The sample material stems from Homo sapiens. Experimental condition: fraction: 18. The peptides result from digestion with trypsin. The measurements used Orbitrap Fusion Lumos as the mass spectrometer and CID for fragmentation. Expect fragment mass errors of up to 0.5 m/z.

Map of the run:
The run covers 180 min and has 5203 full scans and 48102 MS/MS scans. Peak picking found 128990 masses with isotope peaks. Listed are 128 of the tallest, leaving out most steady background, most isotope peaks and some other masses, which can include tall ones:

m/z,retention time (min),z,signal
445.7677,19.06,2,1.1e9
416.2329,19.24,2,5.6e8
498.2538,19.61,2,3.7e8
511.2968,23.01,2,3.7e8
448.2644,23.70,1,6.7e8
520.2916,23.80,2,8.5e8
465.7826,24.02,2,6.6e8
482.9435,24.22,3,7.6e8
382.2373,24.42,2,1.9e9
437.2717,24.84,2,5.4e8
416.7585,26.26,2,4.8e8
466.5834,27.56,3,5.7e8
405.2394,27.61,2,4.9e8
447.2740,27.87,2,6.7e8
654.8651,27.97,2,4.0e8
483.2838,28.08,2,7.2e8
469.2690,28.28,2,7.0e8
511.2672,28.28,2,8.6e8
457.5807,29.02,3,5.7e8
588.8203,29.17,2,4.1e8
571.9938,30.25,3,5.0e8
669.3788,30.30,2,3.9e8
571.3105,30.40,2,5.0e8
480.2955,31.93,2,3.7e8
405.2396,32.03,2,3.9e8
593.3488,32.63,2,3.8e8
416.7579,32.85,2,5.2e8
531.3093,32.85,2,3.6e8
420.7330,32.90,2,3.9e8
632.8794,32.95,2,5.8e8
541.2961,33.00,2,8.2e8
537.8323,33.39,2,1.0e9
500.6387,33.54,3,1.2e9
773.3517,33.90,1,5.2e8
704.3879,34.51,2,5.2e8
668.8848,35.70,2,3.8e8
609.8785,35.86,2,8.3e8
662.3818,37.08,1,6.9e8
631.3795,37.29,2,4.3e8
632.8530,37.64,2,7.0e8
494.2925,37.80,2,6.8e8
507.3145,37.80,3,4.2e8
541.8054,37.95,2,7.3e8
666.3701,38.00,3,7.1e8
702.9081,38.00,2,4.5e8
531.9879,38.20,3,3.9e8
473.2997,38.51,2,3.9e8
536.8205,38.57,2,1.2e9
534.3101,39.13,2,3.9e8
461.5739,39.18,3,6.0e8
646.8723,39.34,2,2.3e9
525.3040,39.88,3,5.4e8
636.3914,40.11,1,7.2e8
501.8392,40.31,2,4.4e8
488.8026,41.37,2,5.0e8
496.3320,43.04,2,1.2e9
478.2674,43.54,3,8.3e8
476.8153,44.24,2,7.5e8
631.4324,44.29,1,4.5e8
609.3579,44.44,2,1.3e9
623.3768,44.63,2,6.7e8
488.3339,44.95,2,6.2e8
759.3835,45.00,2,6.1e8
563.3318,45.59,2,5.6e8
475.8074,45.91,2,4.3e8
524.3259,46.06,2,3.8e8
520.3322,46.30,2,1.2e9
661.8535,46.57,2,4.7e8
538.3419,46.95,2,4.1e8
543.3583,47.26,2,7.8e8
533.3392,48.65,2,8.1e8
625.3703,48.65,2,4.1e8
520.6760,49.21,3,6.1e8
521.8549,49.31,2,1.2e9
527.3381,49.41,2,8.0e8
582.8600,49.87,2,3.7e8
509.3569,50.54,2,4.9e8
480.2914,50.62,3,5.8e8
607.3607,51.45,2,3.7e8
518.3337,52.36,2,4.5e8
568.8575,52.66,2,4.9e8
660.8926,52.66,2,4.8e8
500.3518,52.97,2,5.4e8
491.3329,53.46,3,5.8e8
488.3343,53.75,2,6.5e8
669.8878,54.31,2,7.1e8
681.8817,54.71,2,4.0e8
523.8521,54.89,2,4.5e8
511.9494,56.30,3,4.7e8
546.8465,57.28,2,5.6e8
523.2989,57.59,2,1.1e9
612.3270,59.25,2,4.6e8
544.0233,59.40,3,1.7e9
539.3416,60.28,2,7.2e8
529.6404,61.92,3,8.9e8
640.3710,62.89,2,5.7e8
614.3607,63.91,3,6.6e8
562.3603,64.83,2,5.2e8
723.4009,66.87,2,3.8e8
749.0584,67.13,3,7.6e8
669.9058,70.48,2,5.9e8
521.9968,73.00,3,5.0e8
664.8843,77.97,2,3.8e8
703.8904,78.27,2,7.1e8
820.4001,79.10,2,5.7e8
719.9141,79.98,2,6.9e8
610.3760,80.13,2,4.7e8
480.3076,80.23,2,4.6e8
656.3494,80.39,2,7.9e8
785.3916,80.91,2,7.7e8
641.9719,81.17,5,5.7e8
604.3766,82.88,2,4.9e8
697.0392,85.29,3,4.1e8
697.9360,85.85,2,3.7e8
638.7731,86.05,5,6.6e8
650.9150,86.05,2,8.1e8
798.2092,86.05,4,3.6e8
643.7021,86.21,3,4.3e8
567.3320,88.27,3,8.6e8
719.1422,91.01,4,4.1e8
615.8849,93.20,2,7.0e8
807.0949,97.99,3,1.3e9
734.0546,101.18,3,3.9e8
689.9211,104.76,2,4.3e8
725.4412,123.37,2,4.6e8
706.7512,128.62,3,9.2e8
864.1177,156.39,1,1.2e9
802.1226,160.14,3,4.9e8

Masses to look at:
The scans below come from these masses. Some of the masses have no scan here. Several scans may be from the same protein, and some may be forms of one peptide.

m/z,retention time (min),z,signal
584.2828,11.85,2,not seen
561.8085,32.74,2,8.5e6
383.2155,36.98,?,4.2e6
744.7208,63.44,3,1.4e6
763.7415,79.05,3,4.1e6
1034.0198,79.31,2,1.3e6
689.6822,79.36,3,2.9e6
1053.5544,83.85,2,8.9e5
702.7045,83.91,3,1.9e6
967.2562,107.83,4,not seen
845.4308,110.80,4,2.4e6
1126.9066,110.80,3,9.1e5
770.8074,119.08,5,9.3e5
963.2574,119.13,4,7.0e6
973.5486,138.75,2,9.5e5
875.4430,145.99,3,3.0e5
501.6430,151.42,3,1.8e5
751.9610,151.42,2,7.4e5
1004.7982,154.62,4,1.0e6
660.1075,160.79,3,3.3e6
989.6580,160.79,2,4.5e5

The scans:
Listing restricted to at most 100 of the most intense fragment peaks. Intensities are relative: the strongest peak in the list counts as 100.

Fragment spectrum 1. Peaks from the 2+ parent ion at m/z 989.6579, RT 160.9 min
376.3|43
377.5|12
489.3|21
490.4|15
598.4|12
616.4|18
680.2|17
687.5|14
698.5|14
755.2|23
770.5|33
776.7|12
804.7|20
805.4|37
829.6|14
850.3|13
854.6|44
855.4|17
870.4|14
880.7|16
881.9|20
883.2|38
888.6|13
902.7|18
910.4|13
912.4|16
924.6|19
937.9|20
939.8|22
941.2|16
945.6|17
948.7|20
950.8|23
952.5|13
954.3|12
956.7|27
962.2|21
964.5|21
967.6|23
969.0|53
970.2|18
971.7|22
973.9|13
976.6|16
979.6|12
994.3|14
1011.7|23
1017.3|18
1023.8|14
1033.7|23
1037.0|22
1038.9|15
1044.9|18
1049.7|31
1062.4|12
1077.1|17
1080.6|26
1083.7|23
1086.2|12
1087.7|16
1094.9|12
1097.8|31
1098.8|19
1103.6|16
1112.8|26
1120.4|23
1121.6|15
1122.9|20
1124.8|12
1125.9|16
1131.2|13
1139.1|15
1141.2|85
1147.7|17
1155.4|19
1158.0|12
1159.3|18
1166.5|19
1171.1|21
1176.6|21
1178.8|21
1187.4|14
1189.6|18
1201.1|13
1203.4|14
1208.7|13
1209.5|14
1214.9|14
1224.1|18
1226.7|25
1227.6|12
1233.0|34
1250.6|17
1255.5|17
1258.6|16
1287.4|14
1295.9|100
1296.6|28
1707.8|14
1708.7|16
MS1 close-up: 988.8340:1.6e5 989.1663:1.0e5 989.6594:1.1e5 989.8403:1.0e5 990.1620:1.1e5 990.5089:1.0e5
Rank 1: [TMT6plex]-LLLGIDILQPAIIK[TMT6plex]
Assignment confidence: fairly confident
Protein: Fanconi anemia group D2 protein (FANCD2, Q9BXW9)
Fragment ions:
854.6  b(6)
376.3  y(1)
770.5  y(5)
967.6  b(7)
1011.7  y(7)
489.3  y(2)
855.4  b(6) 13C
1208.7  b(9)
377.5  y(1) 13C
1124.8  y(8)
598.4  a(4)

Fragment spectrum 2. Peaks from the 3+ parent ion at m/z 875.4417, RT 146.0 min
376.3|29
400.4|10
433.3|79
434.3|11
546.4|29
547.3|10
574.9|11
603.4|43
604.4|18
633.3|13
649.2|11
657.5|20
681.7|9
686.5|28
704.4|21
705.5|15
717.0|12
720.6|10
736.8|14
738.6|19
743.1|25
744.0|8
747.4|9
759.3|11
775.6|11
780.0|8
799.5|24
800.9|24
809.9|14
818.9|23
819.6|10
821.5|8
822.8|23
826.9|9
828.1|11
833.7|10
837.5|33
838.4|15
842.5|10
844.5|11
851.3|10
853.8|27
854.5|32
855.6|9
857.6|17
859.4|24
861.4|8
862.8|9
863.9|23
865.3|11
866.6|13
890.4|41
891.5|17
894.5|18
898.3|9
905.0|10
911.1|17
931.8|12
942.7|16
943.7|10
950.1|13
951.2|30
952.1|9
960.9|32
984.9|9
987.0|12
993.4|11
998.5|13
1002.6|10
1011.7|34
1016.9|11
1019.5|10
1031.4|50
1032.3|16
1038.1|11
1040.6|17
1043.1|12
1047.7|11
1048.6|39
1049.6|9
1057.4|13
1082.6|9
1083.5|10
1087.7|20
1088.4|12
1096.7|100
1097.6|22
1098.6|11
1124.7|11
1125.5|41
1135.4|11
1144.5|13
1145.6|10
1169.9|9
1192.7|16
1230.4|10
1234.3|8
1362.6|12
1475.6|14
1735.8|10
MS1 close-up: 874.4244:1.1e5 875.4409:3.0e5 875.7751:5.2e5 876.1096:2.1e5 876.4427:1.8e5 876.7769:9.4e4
Rank 1: [TMT6plex]-STSQGFC[Trioxidation]FNILC[Carbamidomethyl]VGETGIGK[TMT6plex]
Assignment confidence: fairly confident
Protein: Septin-11 (SEPTIN11, Q9NVA2)
Fragment ions:
1096.7  b(18)^2
433.3  y(2)
603.4  y(4)
890.4  y(7)
1011.7  b(16)^2
837.5  b(6)
960.9  b(15)^2
376.3  y(1)
546.4  y(3)
704.4  y(5)
738.6  b(11)^2
894.5  y(14)^2
604.4  y(4) 13C
891.5  y(7) 13C
838.4  b(6) 13C
633.3  b(4)
1362.6  b(10)
434.3  y(2) 13C
1135.4  b(8)
547.3  y(3) 13C
833.7  y(6)

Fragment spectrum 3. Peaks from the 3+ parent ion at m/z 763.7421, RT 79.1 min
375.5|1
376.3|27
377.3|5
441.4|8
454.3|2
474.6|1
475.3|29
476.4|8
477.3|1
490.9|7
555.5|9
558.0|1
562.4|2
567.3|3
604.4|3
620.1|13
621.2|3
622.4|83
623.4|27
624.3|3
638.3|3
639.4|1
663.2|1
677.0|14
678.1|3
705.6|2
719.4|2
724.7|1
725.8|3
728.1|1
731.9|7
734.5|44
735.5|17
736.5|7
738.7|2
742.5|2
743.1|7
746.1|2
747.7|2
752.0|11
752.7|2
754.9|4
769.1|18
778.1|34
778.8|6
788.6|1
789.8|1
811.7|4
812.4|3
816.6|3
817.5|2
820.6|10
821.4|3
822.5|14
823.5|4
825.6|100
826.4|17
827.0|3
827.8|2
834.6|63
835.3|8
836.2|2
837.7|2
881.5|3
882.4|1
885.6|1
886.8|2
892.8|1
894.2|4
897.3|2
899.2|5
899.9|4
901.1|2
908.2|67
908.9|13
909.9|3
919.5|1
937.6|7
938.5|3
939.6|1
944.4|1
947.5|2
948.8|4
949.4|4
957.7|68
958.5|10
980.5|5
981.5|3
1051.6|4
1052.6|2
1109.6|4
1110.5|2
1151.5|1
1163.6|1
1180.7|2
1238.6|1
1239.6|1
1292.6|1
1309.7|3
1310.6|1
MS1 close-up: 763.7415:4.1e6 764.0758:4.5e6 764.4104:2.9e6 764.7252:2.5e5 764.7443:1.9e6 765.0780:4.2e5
Rank 1: [TMT6plex]-SHIANEVEENDSIFVK[TMT6plex]
Assignment confidence: confident
Protein: Fanconi anemia group D2 protein (FANCD2, Q9BXW9)
Fragment ions:
825.6  b(13)-H2O^2
622.4  y(3)
957.7  b(15)^2
908.2  b(14)^2
834.6  b(13)^2
734.5  b(11)^2
778.1  b(12)^2
475.3  y(2)
376.3  y(1)
623.4  y(3) 13C
769.1  b(12)-H2O^2 or y(11)^2
735.5  y(4)
822.5  y(5)
677.0  b(10)^2
620.1  b(9)^2
555.5  b(8)^2
476.4  y(2) 13C
441.4  b(6)^2
490.9  b(7)^2
937.6  y(6)
736.5  y(4) 13C
377.3  y(1) 13C
980.5  b(7)
823.5  y(5) 13C
1051.6  y(7)
1109.6  b(8)
567.3  b(3)
881.5  b(6)
638.3  b(4)
938.5  y(6) 13C
981.5  b(7) 13C
604.4  y(3)-H2O
1309.7  y(9)
1110.5  b(8) 13C
1052.6  y(7) 13C
1310.6  y(9) 13C
882.4  b(6) 13C
639.4  b(4) 13C

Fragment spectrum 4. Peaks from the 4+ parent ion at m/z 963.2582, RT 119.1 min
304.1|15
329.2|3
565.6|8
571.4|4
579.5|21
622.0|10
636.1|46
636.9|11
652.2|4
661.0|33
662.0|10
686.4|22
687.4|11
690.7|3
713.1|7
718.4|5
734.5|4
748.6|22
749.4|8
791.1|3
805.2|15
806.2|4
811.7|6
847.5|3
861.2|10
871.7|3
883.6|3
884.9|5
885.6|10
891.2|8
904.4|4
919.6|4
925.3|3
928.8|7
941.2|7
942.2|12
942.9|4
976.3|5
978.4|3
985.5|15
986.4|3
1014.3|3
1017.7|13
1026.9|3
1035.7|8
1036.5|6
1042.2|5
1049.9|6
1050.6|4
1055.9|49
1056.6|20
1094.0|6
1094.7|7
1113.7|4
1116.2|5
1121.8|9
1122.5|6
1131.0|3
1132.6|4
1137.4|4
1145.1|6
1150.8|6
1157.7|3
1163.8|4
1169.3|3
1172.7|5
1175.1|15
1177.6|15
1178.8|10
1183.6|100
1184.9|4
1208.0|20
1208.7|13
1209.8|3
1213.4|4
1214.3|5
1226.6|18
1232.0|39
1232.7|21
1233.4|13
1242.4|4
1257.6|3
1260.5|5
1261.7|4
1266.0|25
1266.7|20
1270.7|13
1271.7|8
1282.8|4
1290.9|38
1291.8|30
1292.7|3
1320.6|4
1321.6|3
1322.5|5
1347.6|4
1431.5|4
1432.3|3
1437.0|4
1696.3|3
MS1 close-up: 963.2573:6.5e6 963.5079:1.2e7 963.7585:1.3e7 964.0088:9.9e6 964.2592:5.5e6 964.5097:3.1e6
Rank 1: [TMT6plex]-VLEDNK[TMT6plex]LPGAIC[Carbamidomethyl]SLTC[Carbamidomethyl]GGADIGTAMAK[TMT6plex]DER
Assignment confidence: confident
Protein: Alpha-aminoadipic semialdehyde dehydrogenase (ALDH7A1, P49419)
Fragment ions:
1055.9  y(26)^3
636.1  b(7)^2
1290.9  y(23)^2
661.0  y(10)^2
1266.0  b(20)^2
748.6  b(10)^2
686.4  b(4)
579.5  b(6)^2
1208.0  b(19)^2 or y(9)
304.1  y(2)
805.2  b(11)^2
985.5  b(14)^2
1270.7  b(7)
1017.7  y(25)^3
687.4  b(4) 13C
861.2  y(23)^3
1121.8  y(19)^2
891.2  y(15)^2
1271.7  b(7) 13C
1035.7  b(15)^2
1150.8  y(8)
1172.7  b(18)^2
1320.6  y(10)
1437.0  b(24)^2
571.4  b(3)
1132.6  y(8)-H2O
1321.6  y(10) 13C
978.4  y(6)
1157.7  b(6)
847.5  y(5)
329.2  b(1)

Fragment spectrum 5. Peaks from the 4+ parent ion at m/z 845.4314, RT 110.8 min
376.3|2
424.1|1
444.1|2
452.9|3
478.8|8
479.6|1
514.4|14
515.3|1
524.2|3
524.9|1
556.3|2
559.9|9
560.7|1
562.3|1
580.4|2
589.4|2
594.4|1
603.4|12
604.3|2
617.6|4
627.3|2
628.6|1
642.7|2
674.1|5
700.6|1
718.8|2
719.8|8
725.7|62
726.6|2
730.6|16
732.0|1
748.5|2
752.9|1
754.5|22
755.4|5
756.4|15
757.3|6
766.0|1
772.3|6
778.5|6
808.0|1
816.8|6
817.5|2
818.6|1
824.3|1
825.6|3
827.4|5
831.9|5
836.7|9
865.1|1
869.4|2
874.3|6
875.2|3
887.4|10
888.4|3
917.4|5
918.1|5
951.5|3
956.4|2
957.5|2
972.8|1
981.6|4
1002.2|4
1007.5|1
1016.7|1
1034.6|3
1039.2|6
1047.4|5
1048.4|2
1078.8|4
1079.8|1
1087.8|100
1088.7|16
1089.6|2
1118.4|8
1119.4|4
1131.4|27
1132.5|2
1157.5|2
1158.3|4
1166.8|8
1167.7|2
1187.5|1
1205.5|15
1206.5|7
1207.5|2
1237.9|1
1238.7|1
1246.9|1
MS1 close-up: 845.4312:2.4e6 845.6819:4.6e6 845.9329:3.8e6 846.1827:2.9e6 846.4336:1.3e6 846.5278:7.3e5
Rank 1: [TMT6plex]-YYAEMC[Carbamidomethyl]ASPDQSDTALLEEELK[TMT6plex]K[TMT6plex]
Assignment confidence: confident
Protein: Glucose 1,6-bisphosphate synthase (PGM2L1, Q6PCE3)
Fragment ions:
1087.8  y(15)^2
725.7  y(15)^3
1131.4  y(16)^2
754.5  y(16)^3
730.6  y(8)^2
1205.5  b(8)
756.4  b(4)
603.4  b(8)^2
887.4  b(5)
559.9  b(7)^2
1166.8  y(17)^2
1118.4  b(7)
1206.5  b(8) 13C
1039.2  y(14)^2
757.3  b(4) 13C
1047.4  b(6)
1119.4  b(7) 13C
981.6  y(13)^2
888.4  b(5) 13C
627.3  b(3)
1048.4  b(6) 13C

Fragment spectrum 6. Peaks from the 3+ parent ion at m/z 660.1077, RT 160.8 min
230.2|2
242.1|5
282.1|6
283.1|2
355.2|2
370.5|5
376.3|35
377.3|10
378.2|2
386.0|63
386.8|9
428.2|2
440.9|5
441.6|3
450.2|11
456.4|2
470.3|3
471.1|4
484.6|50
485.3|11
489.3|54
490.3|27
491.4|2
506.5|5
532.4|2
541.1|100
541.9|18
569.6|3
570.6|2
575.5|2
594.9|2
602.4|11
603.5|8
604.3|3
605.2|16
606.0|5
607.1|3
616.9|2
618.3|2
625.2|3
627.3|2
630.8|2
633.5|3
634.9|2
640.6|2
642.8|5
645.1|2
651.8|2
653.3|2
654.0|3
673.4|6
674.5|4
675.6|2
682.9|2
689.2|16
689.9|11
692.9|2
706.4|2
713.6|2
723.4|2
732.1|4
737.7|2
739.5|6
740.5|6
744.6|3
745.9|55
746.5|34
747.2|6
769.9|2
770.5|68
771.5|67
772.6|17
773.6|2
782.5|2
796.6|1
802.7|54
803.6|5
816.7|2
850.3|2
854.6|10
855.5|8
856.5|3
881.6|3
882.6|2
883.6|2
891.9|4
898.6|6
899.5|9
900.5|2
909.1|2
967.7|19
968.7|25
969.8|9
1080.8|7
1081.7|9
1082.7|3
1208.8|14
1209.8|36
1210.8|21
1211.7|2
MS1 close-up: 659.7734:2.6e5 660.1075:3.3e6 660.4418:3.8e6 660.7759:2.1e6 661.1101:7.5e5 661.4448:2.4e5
The same neutral mass as scan 1, at another charge and at about the same time. Shared peaks include that scan's b(6), b(7), b(9), y(1), y(2) and y(5).
Rank 1: [TMT6plex]-LLLGIDILQPAIIK[TMT6plex]
Assignment confidence: confident
Protein: Fanconi anemia group D2 protein (FANCD2, Q9BXW9)
Fragment ions:
541.1  b(8)^2
770.5  y(5)
386.0  y(5)^2
745.9  b(12)^2
489.3  y(2)
484.6  b(7)^2
376.3  y(1)
967.7  b(7)
689.2  b(11)^2
605.2  b(9)^2
1208.8  b(9)
602.4  y(3)
377.3  y(1) 13C
854.6  b(6)
1080.8  b(8)
673.4  y(4)
898.6  y(6)
739.5  b(5)
506.5  y(7)^2
881.6  y(6)-NH3

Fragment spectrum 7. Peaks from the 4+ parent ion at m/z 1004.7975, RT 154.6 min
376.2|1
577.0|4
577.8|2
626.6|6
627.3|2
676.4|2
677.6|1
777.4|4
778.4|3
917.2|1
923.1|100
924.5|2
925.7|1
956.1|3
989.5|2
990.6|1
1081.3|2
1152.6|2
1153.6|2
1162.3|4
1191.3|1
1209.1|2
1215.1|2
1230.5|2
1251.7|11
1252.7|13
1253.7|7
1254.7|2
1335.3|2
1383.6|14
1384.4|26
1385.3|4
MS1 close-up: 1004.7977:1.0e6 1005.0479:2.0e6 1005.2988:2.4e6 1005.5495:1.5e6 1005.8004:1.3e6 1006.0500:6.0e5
Rank 1: [TMT6plex]-YLAVTPDYVPPLGNFDVETLDITPHTVTAISAK[TMT6plex]
Assignment confidence: fairly confident
Protein: Fanconi anemia group D2 protein (FANCD2, Q9BXW9)
Fragment ions:
1383.6  y(24)^2
1251.7  b(9)
777.4  b(5)
577.0  b(8)^2
1152.6  b(8)
1153.6  b(8) 13C
676.4  b(4)
989.5  b(7)
376.2  y(1)
990.6  b(7) 13C

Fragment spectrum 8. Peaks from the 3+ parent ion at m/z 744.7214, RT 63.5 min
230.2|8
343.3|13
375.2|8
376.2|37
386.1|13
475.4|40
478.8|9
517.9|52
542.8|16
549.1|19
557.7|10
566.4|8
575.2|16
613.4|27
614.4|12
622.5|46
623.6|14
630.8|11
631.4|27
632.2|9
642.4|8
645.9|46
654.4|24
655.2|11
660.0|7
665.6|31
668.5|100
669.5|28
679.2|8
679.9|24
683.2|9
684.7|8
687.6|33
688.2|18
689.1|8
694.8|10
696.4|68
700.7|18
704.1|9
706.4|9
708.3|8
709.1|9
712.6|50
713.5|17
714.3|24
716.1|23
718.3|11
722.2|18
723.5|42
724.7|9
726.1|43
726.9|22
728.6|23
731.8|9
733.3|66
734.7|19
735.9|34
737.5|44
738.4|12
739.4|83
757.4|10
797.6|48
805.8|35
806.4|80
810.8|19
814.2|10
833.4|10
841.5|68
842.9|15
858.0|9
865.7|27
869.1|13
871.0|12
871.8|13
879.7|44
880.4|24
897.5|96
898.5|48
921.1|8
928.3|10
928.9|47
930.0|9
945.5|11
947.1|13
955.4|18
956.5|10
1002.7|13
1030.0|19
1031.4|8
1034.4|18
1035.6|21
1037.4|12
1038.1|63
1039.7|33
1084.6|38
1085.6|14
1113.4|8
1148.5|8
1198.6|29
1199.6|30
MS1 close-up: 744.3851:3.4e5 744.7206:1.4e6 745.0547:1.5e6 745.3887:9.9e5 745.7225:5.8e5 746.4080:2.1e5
Rank 1: [TMT6plex]-GVVQVENENHC[Carbamidomethyl]DFVK[TMT6plex]
Assignment confidence: confident
Protein: Septin-11 (SEPTIN11, Q9NVA2) (or a close relative)
Fragment ions:
668.5  b(10)^2
897.5  y(5)
841.5  b(6)
696.4  y(9)^2
517.9  y(6)^2
712.6  b(5)
898.5  y(5) 13C
928.9  b(14)^2
622.5  y(3)
879.7  b(13)^2
737.5  y(4)
475.4  y(2)
1084.6  b(8)
376.2  y(1)
805.8  b(12)^2
1198.6  b(9)
613.4  b(4)
713.5  b(5) 13C
542.8  b(8)^2
1085.6  b(8) 13C
623.6  y(3) 13C
614.4  b(4) 13C
738.4  y(4) 13C
1148.5  y(7)

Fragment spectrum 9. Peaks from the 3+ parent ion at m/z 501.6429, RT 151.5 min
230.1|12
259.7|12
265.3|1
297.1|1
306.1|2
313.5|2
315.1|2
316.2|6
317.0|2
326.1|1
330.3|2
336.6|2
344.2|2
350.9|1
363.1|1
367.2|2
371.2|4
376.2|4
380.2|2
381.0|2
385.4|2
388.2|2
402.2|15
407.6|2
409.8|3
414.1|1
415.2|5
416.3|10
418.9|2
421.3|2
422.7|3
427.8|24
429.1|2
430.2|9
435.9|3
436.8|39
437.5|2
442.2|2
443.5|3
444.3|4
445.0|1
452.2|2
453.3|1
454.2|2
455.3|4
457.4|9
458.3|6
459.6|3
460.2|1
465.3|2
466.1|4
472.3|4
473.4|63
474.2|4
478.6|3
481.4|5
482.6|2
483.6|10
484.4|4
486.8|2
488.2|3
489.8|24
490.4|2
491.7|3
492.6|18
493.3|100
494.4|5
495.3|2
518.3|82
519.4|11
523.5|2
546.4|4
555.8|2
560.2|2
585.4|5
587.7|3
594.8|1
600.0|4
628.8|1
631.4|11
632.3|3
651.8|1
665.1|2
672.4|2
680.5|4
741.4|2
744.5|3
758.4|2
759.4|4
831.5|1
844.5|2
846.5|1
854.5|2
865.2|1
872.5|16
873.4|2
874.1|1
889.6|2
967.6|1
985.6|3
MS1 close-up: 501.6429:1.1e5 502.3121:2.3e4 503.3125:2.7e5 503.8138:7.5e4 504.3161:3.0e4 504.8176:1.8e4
Rank 1: [TMT6plex]-EILSSLLPFVR
Assignment confidence: confident
Protein: BTB/POZ domain-containing protein 7 (BTBD7, Q9P203)
Fragment ions:
493.3  b(7)^2
518.3  y(4)
436.8  b(6)^2
427.8  b(6)-H2O^2
872.5  b(6)
259.7  y(4)^2
631.4  y(5)
519.4  y(4) 13C
416.3  y(7)^2
316.2  y(5)^2
585.4  b(3)
444.3  a(2)
472.3  b(2)
759.4  b(5)
744.5  y(6)
985.6  b(7)
632.3  y(5) 13C
873.4  b(6) 13C

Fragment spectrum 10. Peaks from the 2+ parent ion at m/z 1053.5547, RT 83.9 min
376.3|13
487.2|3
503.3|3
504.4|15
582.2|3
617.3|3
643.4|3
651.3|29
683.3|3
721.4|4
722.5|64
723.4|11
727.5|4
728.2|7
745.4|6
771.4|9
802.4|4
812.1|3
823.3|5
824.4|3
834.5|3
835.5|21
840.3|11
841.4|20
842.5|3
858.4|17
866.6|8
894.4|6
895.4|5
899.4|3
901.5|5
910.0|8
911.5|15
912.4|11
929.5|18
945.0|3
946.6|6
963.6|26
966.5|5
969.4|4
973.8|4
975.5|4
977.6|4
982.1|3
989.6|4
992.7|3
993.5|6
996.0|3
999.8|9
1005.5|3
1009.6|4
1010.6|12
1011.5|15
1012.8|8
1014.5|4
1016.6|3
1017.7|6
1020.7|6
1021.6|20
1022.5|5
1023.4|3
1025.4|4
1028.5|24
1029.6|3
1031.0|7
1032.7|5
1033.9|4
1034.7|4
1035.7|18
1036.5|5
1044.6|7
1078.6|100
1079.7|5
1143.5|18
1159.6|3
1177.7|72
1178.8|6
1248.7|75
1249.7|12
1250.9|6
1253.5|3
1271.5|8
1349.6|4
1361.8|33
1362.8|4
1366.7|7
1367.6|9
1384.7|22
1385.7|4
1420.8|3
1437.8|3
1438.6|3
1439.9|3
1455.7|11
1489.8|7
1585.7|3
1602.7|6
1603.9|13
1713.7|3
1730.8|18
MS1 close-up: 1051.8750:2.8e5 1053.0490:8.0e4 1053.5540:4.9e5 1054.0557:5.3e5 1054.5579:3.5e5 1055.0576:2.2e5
Rank 1: TGESQNQLAVDQIAFQK[TMT6plex]
Assignment confidence: confident
Protein: Fanconi anemia group D2 protein (FANCD2, Q9BXW9)
Fragment ions:
1078.6  y(7)
1248.7  y(9)
1177.7  y(8)
722.5  y(4)
1361.8  y(10)
651.3  y(3)
963.6  y(6)
1028.5  b(10)
1384.7  b(13)
835.5  y(5)
841.4  b(8)-NH3
1730.8  b(16)
1143.5  b(11)
929.5  b(9)
858.4  b(8)
504.4  y(2)
1011.5  b(10)-NH3
911.5  b(9)-H2O
1603.9  y(12)
376.3  y(1)
1249.7  y(9) 13C
1010.6  b(10)-H2O
1455.7  b(14)
840.3  b(8)-H2O
723.4  y(4) 13C
1367.6  b(13)-NH3
910.0  y(14)^2
866.6  y(13)^2
1271.5  b(12)
1044.6  prec-H2O^2
728.2  b(7)-NH3
1366.7  b(13)-H2O
1602.7  b(15)
1178.8  y(8) 13C
946.6  y(6)-NH3
1079.7  y(7) 13C
1385.7  b(13) 13C
1362.8  y(10) 13C
802.4  y(12)^2
1585.7  b(15)-NH3
1029.6  b(10) 13C
617.3  b(6)
842.5  b(8)-NH3 13C
1437.8  b(14)-H2O
503.3  b(5)
1253.5  b(12)-H2O
1159.6  y(8)-H2O

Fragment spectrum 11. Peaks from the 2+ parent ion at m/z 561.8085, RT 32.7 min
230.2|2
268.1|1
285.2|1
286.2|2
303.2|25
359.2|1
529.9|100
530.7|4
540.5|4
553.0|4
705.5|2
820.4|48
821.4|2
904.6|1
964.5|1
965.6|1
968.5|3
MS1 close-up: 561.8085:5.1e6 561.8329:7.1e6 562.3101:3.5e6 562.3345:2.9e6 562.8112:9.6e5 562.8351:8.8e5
Rank 1: no reliable match

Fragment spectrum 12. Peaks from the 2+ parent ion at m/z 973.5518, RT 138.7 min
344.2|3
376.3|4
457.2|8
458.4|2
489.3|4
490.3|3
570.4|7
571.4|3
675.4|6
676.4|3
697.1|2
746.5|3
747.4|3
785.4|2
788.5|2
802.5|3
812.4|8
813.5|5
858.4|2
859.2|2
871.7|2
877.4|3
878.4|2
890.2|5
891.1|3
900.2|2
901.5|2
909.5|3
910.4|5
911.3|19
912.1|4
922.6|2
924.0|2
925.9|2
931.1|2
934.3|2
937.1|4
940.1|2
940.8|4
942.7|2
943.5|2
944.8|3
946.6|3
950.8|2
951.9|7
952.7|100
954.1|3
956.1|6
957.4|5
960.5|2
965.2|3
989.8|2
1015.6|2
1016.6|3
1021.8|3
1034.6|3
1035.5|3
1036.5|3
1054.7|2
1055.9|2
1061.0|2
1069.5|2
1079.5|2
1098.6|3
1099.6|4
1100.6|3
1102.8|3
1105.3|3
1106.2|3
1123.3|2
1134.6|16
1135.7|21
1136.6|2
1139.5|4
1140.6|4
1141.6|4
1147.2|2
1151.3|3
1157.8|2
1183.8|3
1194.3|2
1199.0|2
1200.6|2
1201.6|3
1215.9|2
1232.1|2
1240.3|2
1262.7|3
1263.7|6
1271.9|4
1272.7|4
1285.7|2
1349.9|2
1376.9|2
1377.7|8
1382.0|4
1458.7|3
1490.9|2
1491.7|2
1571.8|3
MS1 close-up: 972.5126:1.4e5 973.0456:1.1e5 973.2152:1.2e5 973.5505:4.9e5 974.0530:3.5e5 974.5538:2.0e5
Rank 1: [Acetyl]-STLLINQPQYAWLK[TMT6plex]
Assignment confidence: fairly confident
Protein: Alpha-aminoadipic semialdehyde dehydrogenase (ALDH7A1, P49419)
Fragment ions:
1134.6  y(7)
457.2  b(4)
812.4  b(7)
570.4  b(5)
675.4  y(3)
813.5  b(7) 13C
376.3  y(1)
489.3  y(2)
746.5  y(4)
571.4  b(5) 13C
676.4  y(3) 13C
344.2  b(3)
1262.7  y(8)
1200.6  b(10)
458.4  b(4) 13C

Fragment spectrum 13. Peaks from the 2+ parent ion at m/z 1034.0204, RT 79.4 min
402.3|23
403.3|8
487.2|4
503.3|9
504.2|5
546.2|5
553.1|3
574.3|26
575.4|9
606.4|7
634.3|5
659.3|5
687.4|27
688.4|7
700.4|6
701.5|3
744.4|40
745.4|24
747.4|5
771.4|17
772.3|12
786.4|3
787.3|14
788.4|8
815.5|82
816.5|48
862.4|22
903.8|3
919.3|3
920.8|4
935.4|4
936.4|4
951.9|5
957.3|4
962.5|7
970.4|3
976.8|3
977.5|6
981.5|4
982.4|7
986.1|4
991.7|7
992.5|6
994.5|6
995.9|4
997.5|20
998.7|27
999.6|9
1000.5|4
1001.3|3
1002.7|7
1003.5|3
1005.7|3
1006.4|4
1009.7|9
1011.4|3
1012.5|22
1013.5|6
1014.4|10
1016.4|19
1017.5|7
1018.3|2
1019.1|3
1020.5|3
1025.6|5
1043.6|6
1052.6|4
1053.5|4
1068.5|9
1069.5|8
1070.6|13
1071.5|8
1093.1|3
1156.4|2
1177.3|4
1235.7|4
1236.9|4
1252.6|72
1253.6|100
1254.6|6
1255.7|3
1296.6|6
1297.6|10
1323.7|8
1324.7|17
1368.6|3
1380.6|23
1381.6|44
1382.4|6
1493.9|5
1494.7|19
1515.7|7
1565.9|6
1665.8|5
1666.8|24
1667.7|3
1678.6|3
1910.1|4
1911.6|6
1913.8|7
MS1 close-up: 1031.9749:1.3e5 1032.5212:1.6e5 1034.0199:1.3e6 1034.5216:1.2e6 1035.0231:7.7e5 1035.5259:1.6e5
Rank 1: [TMT6plex]-GDTALGAPSAPEAFYAGSR
Assignment confidence: confident
Protein: RNA-binding protein MEX3D (MEX3D, Q86XN8)
Fragment ions:
815.5  b(7)
1252.6  y(12)
816.5  b(7) 13C
744.4  b(6)
687.4  b(5)
574.3  b(4)
745.4  b(6) 13C
402.3  b(2)
1380.6  y(14)
997.5  y(9)
771.4  y(7)
787.3  a(7)
1070.6  b(10)
575.4  b(4) 13C
503.3  b(3)
1068.5  y(10)
999.6  b(9)
403.3  b(2) 13C
1071.5  b(10) 13C
1323.7  y(13)
688.4  b(5) 13C
1296.6  b(12)
700.4  y(6)
1665.8  y(17)
659.3  a(5)
747.4  y(15)^2
1052.6  b(10)-H2O
1235.7  y(12)-NH3
1000.5  b(9) 13C
981.5  b(9)-H2O
701.5  y(6) 13C

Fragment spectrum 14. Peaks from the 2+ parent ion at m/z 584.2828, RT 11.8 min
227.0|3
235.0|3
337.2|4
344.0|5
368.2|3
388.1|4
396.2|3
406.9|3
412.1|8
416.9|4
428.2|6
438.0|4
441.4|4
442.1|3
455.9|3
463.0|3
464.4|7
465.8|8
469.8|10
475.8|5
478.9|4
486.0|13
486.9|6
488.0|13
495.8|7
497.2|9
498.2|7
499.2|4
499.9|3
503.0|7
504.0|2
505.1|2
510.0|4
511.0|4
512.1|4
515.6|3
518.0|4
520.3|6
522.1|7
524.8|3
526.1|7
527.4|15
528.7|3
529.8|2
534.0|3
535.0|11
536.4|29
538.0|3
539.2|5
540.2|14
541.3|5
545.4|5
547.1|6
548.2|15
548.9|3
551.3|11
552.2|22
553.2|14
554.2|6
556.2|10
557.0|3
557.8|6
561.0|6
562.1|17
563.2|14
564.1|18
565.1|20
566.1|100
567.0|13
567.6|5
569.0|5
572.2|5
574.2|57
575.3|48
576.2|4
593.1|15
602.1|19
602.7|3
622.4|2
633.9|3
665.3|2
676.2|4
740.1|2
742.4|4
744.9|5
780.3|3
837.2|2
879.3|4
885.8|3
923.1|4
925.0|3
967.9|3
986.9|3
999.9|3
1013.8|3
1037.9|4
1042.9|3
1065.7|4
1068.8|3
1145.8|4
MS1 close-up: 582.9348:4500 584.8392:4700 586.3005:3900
Rank 1: not identified

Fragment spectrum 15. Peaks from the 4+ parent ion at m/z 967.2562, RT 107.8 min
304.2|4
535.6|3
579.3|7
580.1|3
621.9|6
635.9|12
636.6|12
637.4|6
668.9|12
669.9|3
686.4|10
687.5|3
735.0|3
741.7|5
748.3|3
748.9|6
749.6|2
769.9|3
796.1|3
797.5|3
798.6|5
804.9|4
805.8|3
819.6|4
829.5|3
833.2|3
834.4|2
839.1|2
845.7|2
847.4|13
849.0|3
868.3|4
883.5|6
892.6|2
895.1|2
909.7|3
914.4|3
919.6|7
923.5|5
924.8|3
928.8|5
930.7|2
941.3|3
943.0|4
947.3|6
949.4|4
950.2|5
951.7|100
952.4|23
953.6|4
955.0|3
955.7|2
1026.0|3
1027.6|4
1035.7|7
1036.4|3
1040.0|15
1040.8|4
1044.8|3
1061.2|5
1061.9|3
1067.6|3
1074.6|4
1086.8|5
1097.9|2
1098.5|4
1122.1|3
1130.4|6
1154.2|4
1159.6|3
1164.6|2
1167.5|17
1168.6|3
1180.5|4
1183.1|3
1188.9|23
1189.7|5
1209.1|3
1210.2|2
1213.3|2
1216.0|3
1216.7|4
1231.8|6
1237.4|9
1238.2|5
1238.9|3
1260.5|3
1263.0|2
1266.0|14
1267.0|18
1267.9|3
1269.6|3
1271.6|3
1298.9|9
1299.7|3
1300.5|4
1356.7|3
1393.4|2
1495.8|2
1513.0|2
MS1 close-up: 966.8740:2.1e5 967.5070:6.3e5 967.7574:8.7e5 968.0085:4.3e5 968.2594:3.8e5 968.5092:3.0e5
Against scan 4, the neutral mass is about 15.99 Da heavier. Shared peaks include scan 4's b(4), b(7)^2, b(20)^2, y(2) and y(5). Shifted by that mass, divided by the ion's charge: scan 4's y(10)^2 to 668.9, y(23)^2 to 1298.9.
Rank 1: [TMT6plex]-VLEDNK[TMT6plex]LPGAIC[Carbamidomethyl]SLTC[Carbamidomethyl]GGADIGTAM[Oxidation]AK[TMT6plex]DER
Assignment confidence: fairly confident
Protein: Alpha-aminoadipic semialdehyde dehydrogenase (ALDH7A1, P49419)
Fragment ions:
1266.0  b(20)^2
847.4  y(5)
635.9  b(7)^2
668.9  y(10)^2
686.4  b(4)
1298.9  y(23)^2
304.2  y(2)
829.5  y(5)-H2O
687.5  b(4) 13C
1495.8  b(10)

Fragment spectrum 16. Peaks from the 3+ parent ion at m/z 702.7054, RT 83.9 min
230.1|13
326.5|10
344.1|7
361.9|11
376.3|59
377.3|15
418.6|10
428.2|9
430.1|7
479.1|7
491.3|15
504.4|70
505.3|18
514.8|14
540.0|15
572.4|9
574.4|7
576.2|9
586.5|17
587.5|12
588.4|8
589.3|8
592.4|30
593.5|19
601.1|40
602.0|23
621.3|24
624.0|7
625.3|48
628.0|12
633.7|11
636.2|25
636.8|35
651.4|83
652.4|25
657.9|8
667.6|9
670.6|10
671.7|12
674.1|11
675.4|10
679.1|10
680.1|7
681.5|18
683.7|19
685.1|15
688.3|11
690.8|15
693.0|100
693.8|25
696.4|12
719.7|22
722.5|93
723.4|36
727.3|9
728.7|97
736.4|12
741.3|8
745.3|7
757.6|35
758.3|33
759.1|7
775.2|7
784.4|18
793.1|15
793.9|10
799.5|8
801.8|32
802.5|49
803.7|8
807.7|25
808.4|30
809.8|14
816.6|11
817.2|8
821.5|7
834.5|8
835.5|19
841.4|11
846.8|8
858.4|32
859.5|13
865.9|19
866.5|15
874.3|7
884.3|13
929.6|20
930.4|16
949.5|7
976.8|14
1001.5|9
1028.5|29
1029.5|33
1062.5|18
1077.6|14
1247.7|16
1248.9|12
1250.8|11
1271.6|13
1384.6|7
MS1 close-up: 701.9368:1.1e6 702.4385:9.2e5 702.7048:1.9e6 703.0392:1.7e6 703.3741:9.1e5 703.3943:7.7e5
Same neutral mass as scan 10, at another charge and at about the same time. Shared peaks include that scan's b(10), b(12), b(13), y(1), y(2), y(3), y(4) and y(5).
Rank 1: TGESQNQLAVDQIAFQK[TMT6plex]
Assignment confidence: confident
Protein: Fanconi anemia group D2 protein (FANCD2, Q9BXW9)
Fragment ions:
693.0  b(13)^2
728.7  b(14)^2
722.5  y(4)
651.4  y(3)
504.4  y(2)
376.3  y(1)
625.3  y(9)^2
723.4  y(4) 13C
801.8  b(15)^2
858.4  b(8)
1028.5  b(10)
636.2  b(12)^2
652.4  y(3) 13C
835.5  y(5)
865.9  b(16)^2
505.3  y(2) 13C
681.5  y(10)^2
377.3  y(1) 13C
540.0  y(7)^2
514.8  b(10)^2
859.5  b(8) 13C
1271.6  b(12)
361.9  y(4)^2
572.4  b(11)^2
727.3  b(7)-H2O
1384.6  b(13)
745.3  b(7)

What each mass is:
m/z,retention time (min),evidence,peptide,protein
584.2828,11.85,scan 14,unknown,-
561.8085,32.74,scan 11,unknown,-
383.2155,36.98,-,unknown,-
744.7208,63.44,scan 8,[TMT6plex]-GVVQVENENHC[Carbamidomethyl]DFVK[TMT6plex],SEPTIN11 (or a close relative)
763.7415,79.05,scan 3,[TMT6plex]-SHIANEVEENDSIFVK[TMT6plex],FANCD2
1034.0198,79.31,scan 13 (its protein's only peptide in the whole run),[TMT6plex]-GDTALGAPSAPEAFYAGSR,MEX3D (rests on one peptide)
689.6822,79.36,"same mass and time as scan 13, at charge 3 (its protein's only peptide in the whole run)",[TMT6plex]-GDTALGAPSAPEAFYAGSR,MEX3D (rests on one peptide)
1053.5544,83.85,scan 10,TGESQNQLAVDQIAFQK[TMT6plex],FANCD2
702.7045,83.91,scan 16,TGESQNQLAVDQIAFQK[TMT6plex],FANCD2
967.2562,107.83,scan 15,[TMT6plex]-VLEDNK[TMT6plex]LPGAIC[Carbamidomethyl]SLTC[Carbamidomethyl]GGADIGTAM[Oxidation]AK[TMT6plex]DER,ALDH7A1
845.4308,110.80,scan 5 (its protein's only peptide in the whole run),[TMT6plex]-YYAEMC[Carbamidomethyl]ASPDQSDTALLEEELK[TMT6plex]K[TMT6plex],PGM2L1 (rests on one peptide)
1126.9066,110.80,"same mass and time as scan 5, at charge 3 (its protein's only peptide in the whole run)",[TMT6plex]-YYAEMC[Carbamidomethyl]ASPDQSDTALLEEELK[TMT6plex]K[TMT6plex],PGM2L1 (rests on one peptide)
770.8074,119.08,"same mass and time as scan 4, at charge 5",[TMT6plex]-VLEDNK[TMT6plex]LPGAIC[Carbamidomethyl]SLTC[Carbamidomethyl]GGADIGTAMAK[TMT6plex]DER,ALDH7A1
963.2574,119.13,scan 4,[TMT6plex]-VLEDNK[TMT6plex]LPGAIC[Carbamidomethyl]SLTC[Carbamidomethyl]GGADIGTAMAK[TMT6plex]DER,ALDH7A1
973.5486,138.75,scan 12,[Acetyl]-STLLINQPQYAWLK[TMT6plex],ALDH7A1
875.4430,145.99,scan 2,[TMT6plex]-STSQGFC[Trioxidation]FNILC[Carbamidomethyl]VGETGIGK[TMT6plex],SEPTIN11
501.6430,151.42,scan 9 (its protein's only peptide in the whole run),[TMT6plex]-EILSSLLPFVR,BTBD7 (rests on one peptide)
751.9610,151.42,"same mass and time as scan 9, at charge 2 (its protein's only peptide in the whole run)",[TMT6plex]-EILSSLLPFVR,BTBD7 (rests on one peptide)
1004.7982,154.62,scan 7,[TMT6plex]-YLAVTPDYVPPLGNFDVETLDITPHTVTAISAK[TMT6plex],FANCD2
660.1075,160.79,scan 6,[TMT6plex]-LLLGIDILQPAIIK[TMT6plex],FANCD2
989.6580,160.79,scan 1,[TMT6plex]-LLLGIDILQPAIIK[TMT6plex],FANCD2

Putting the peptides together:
- Scans 1, 3, 6, 7, 10 and 16: 4 peptides of Fanconi anemia group D2 protein (FANCD2, Q9BXW9). These scans cover residues 35-50, 61-77, 138-151 and 829-861 of its 1451 residues.
- Scans 2 and 8: 2 peptides of Septin-11 (SEPTIN11, Q9NVA2). These scans cover residues 35-54 and 258-272 of its 429 residues. 1 of the peptides could also come from a close relative.
- Scans 4, 12 and 15: 2 peptides of Alpha-aminoadipic semialdehyde dehydrogenase (ALDH7A1, P49419). These scans cover residues 30-43 and 237-266 of its 539 residues.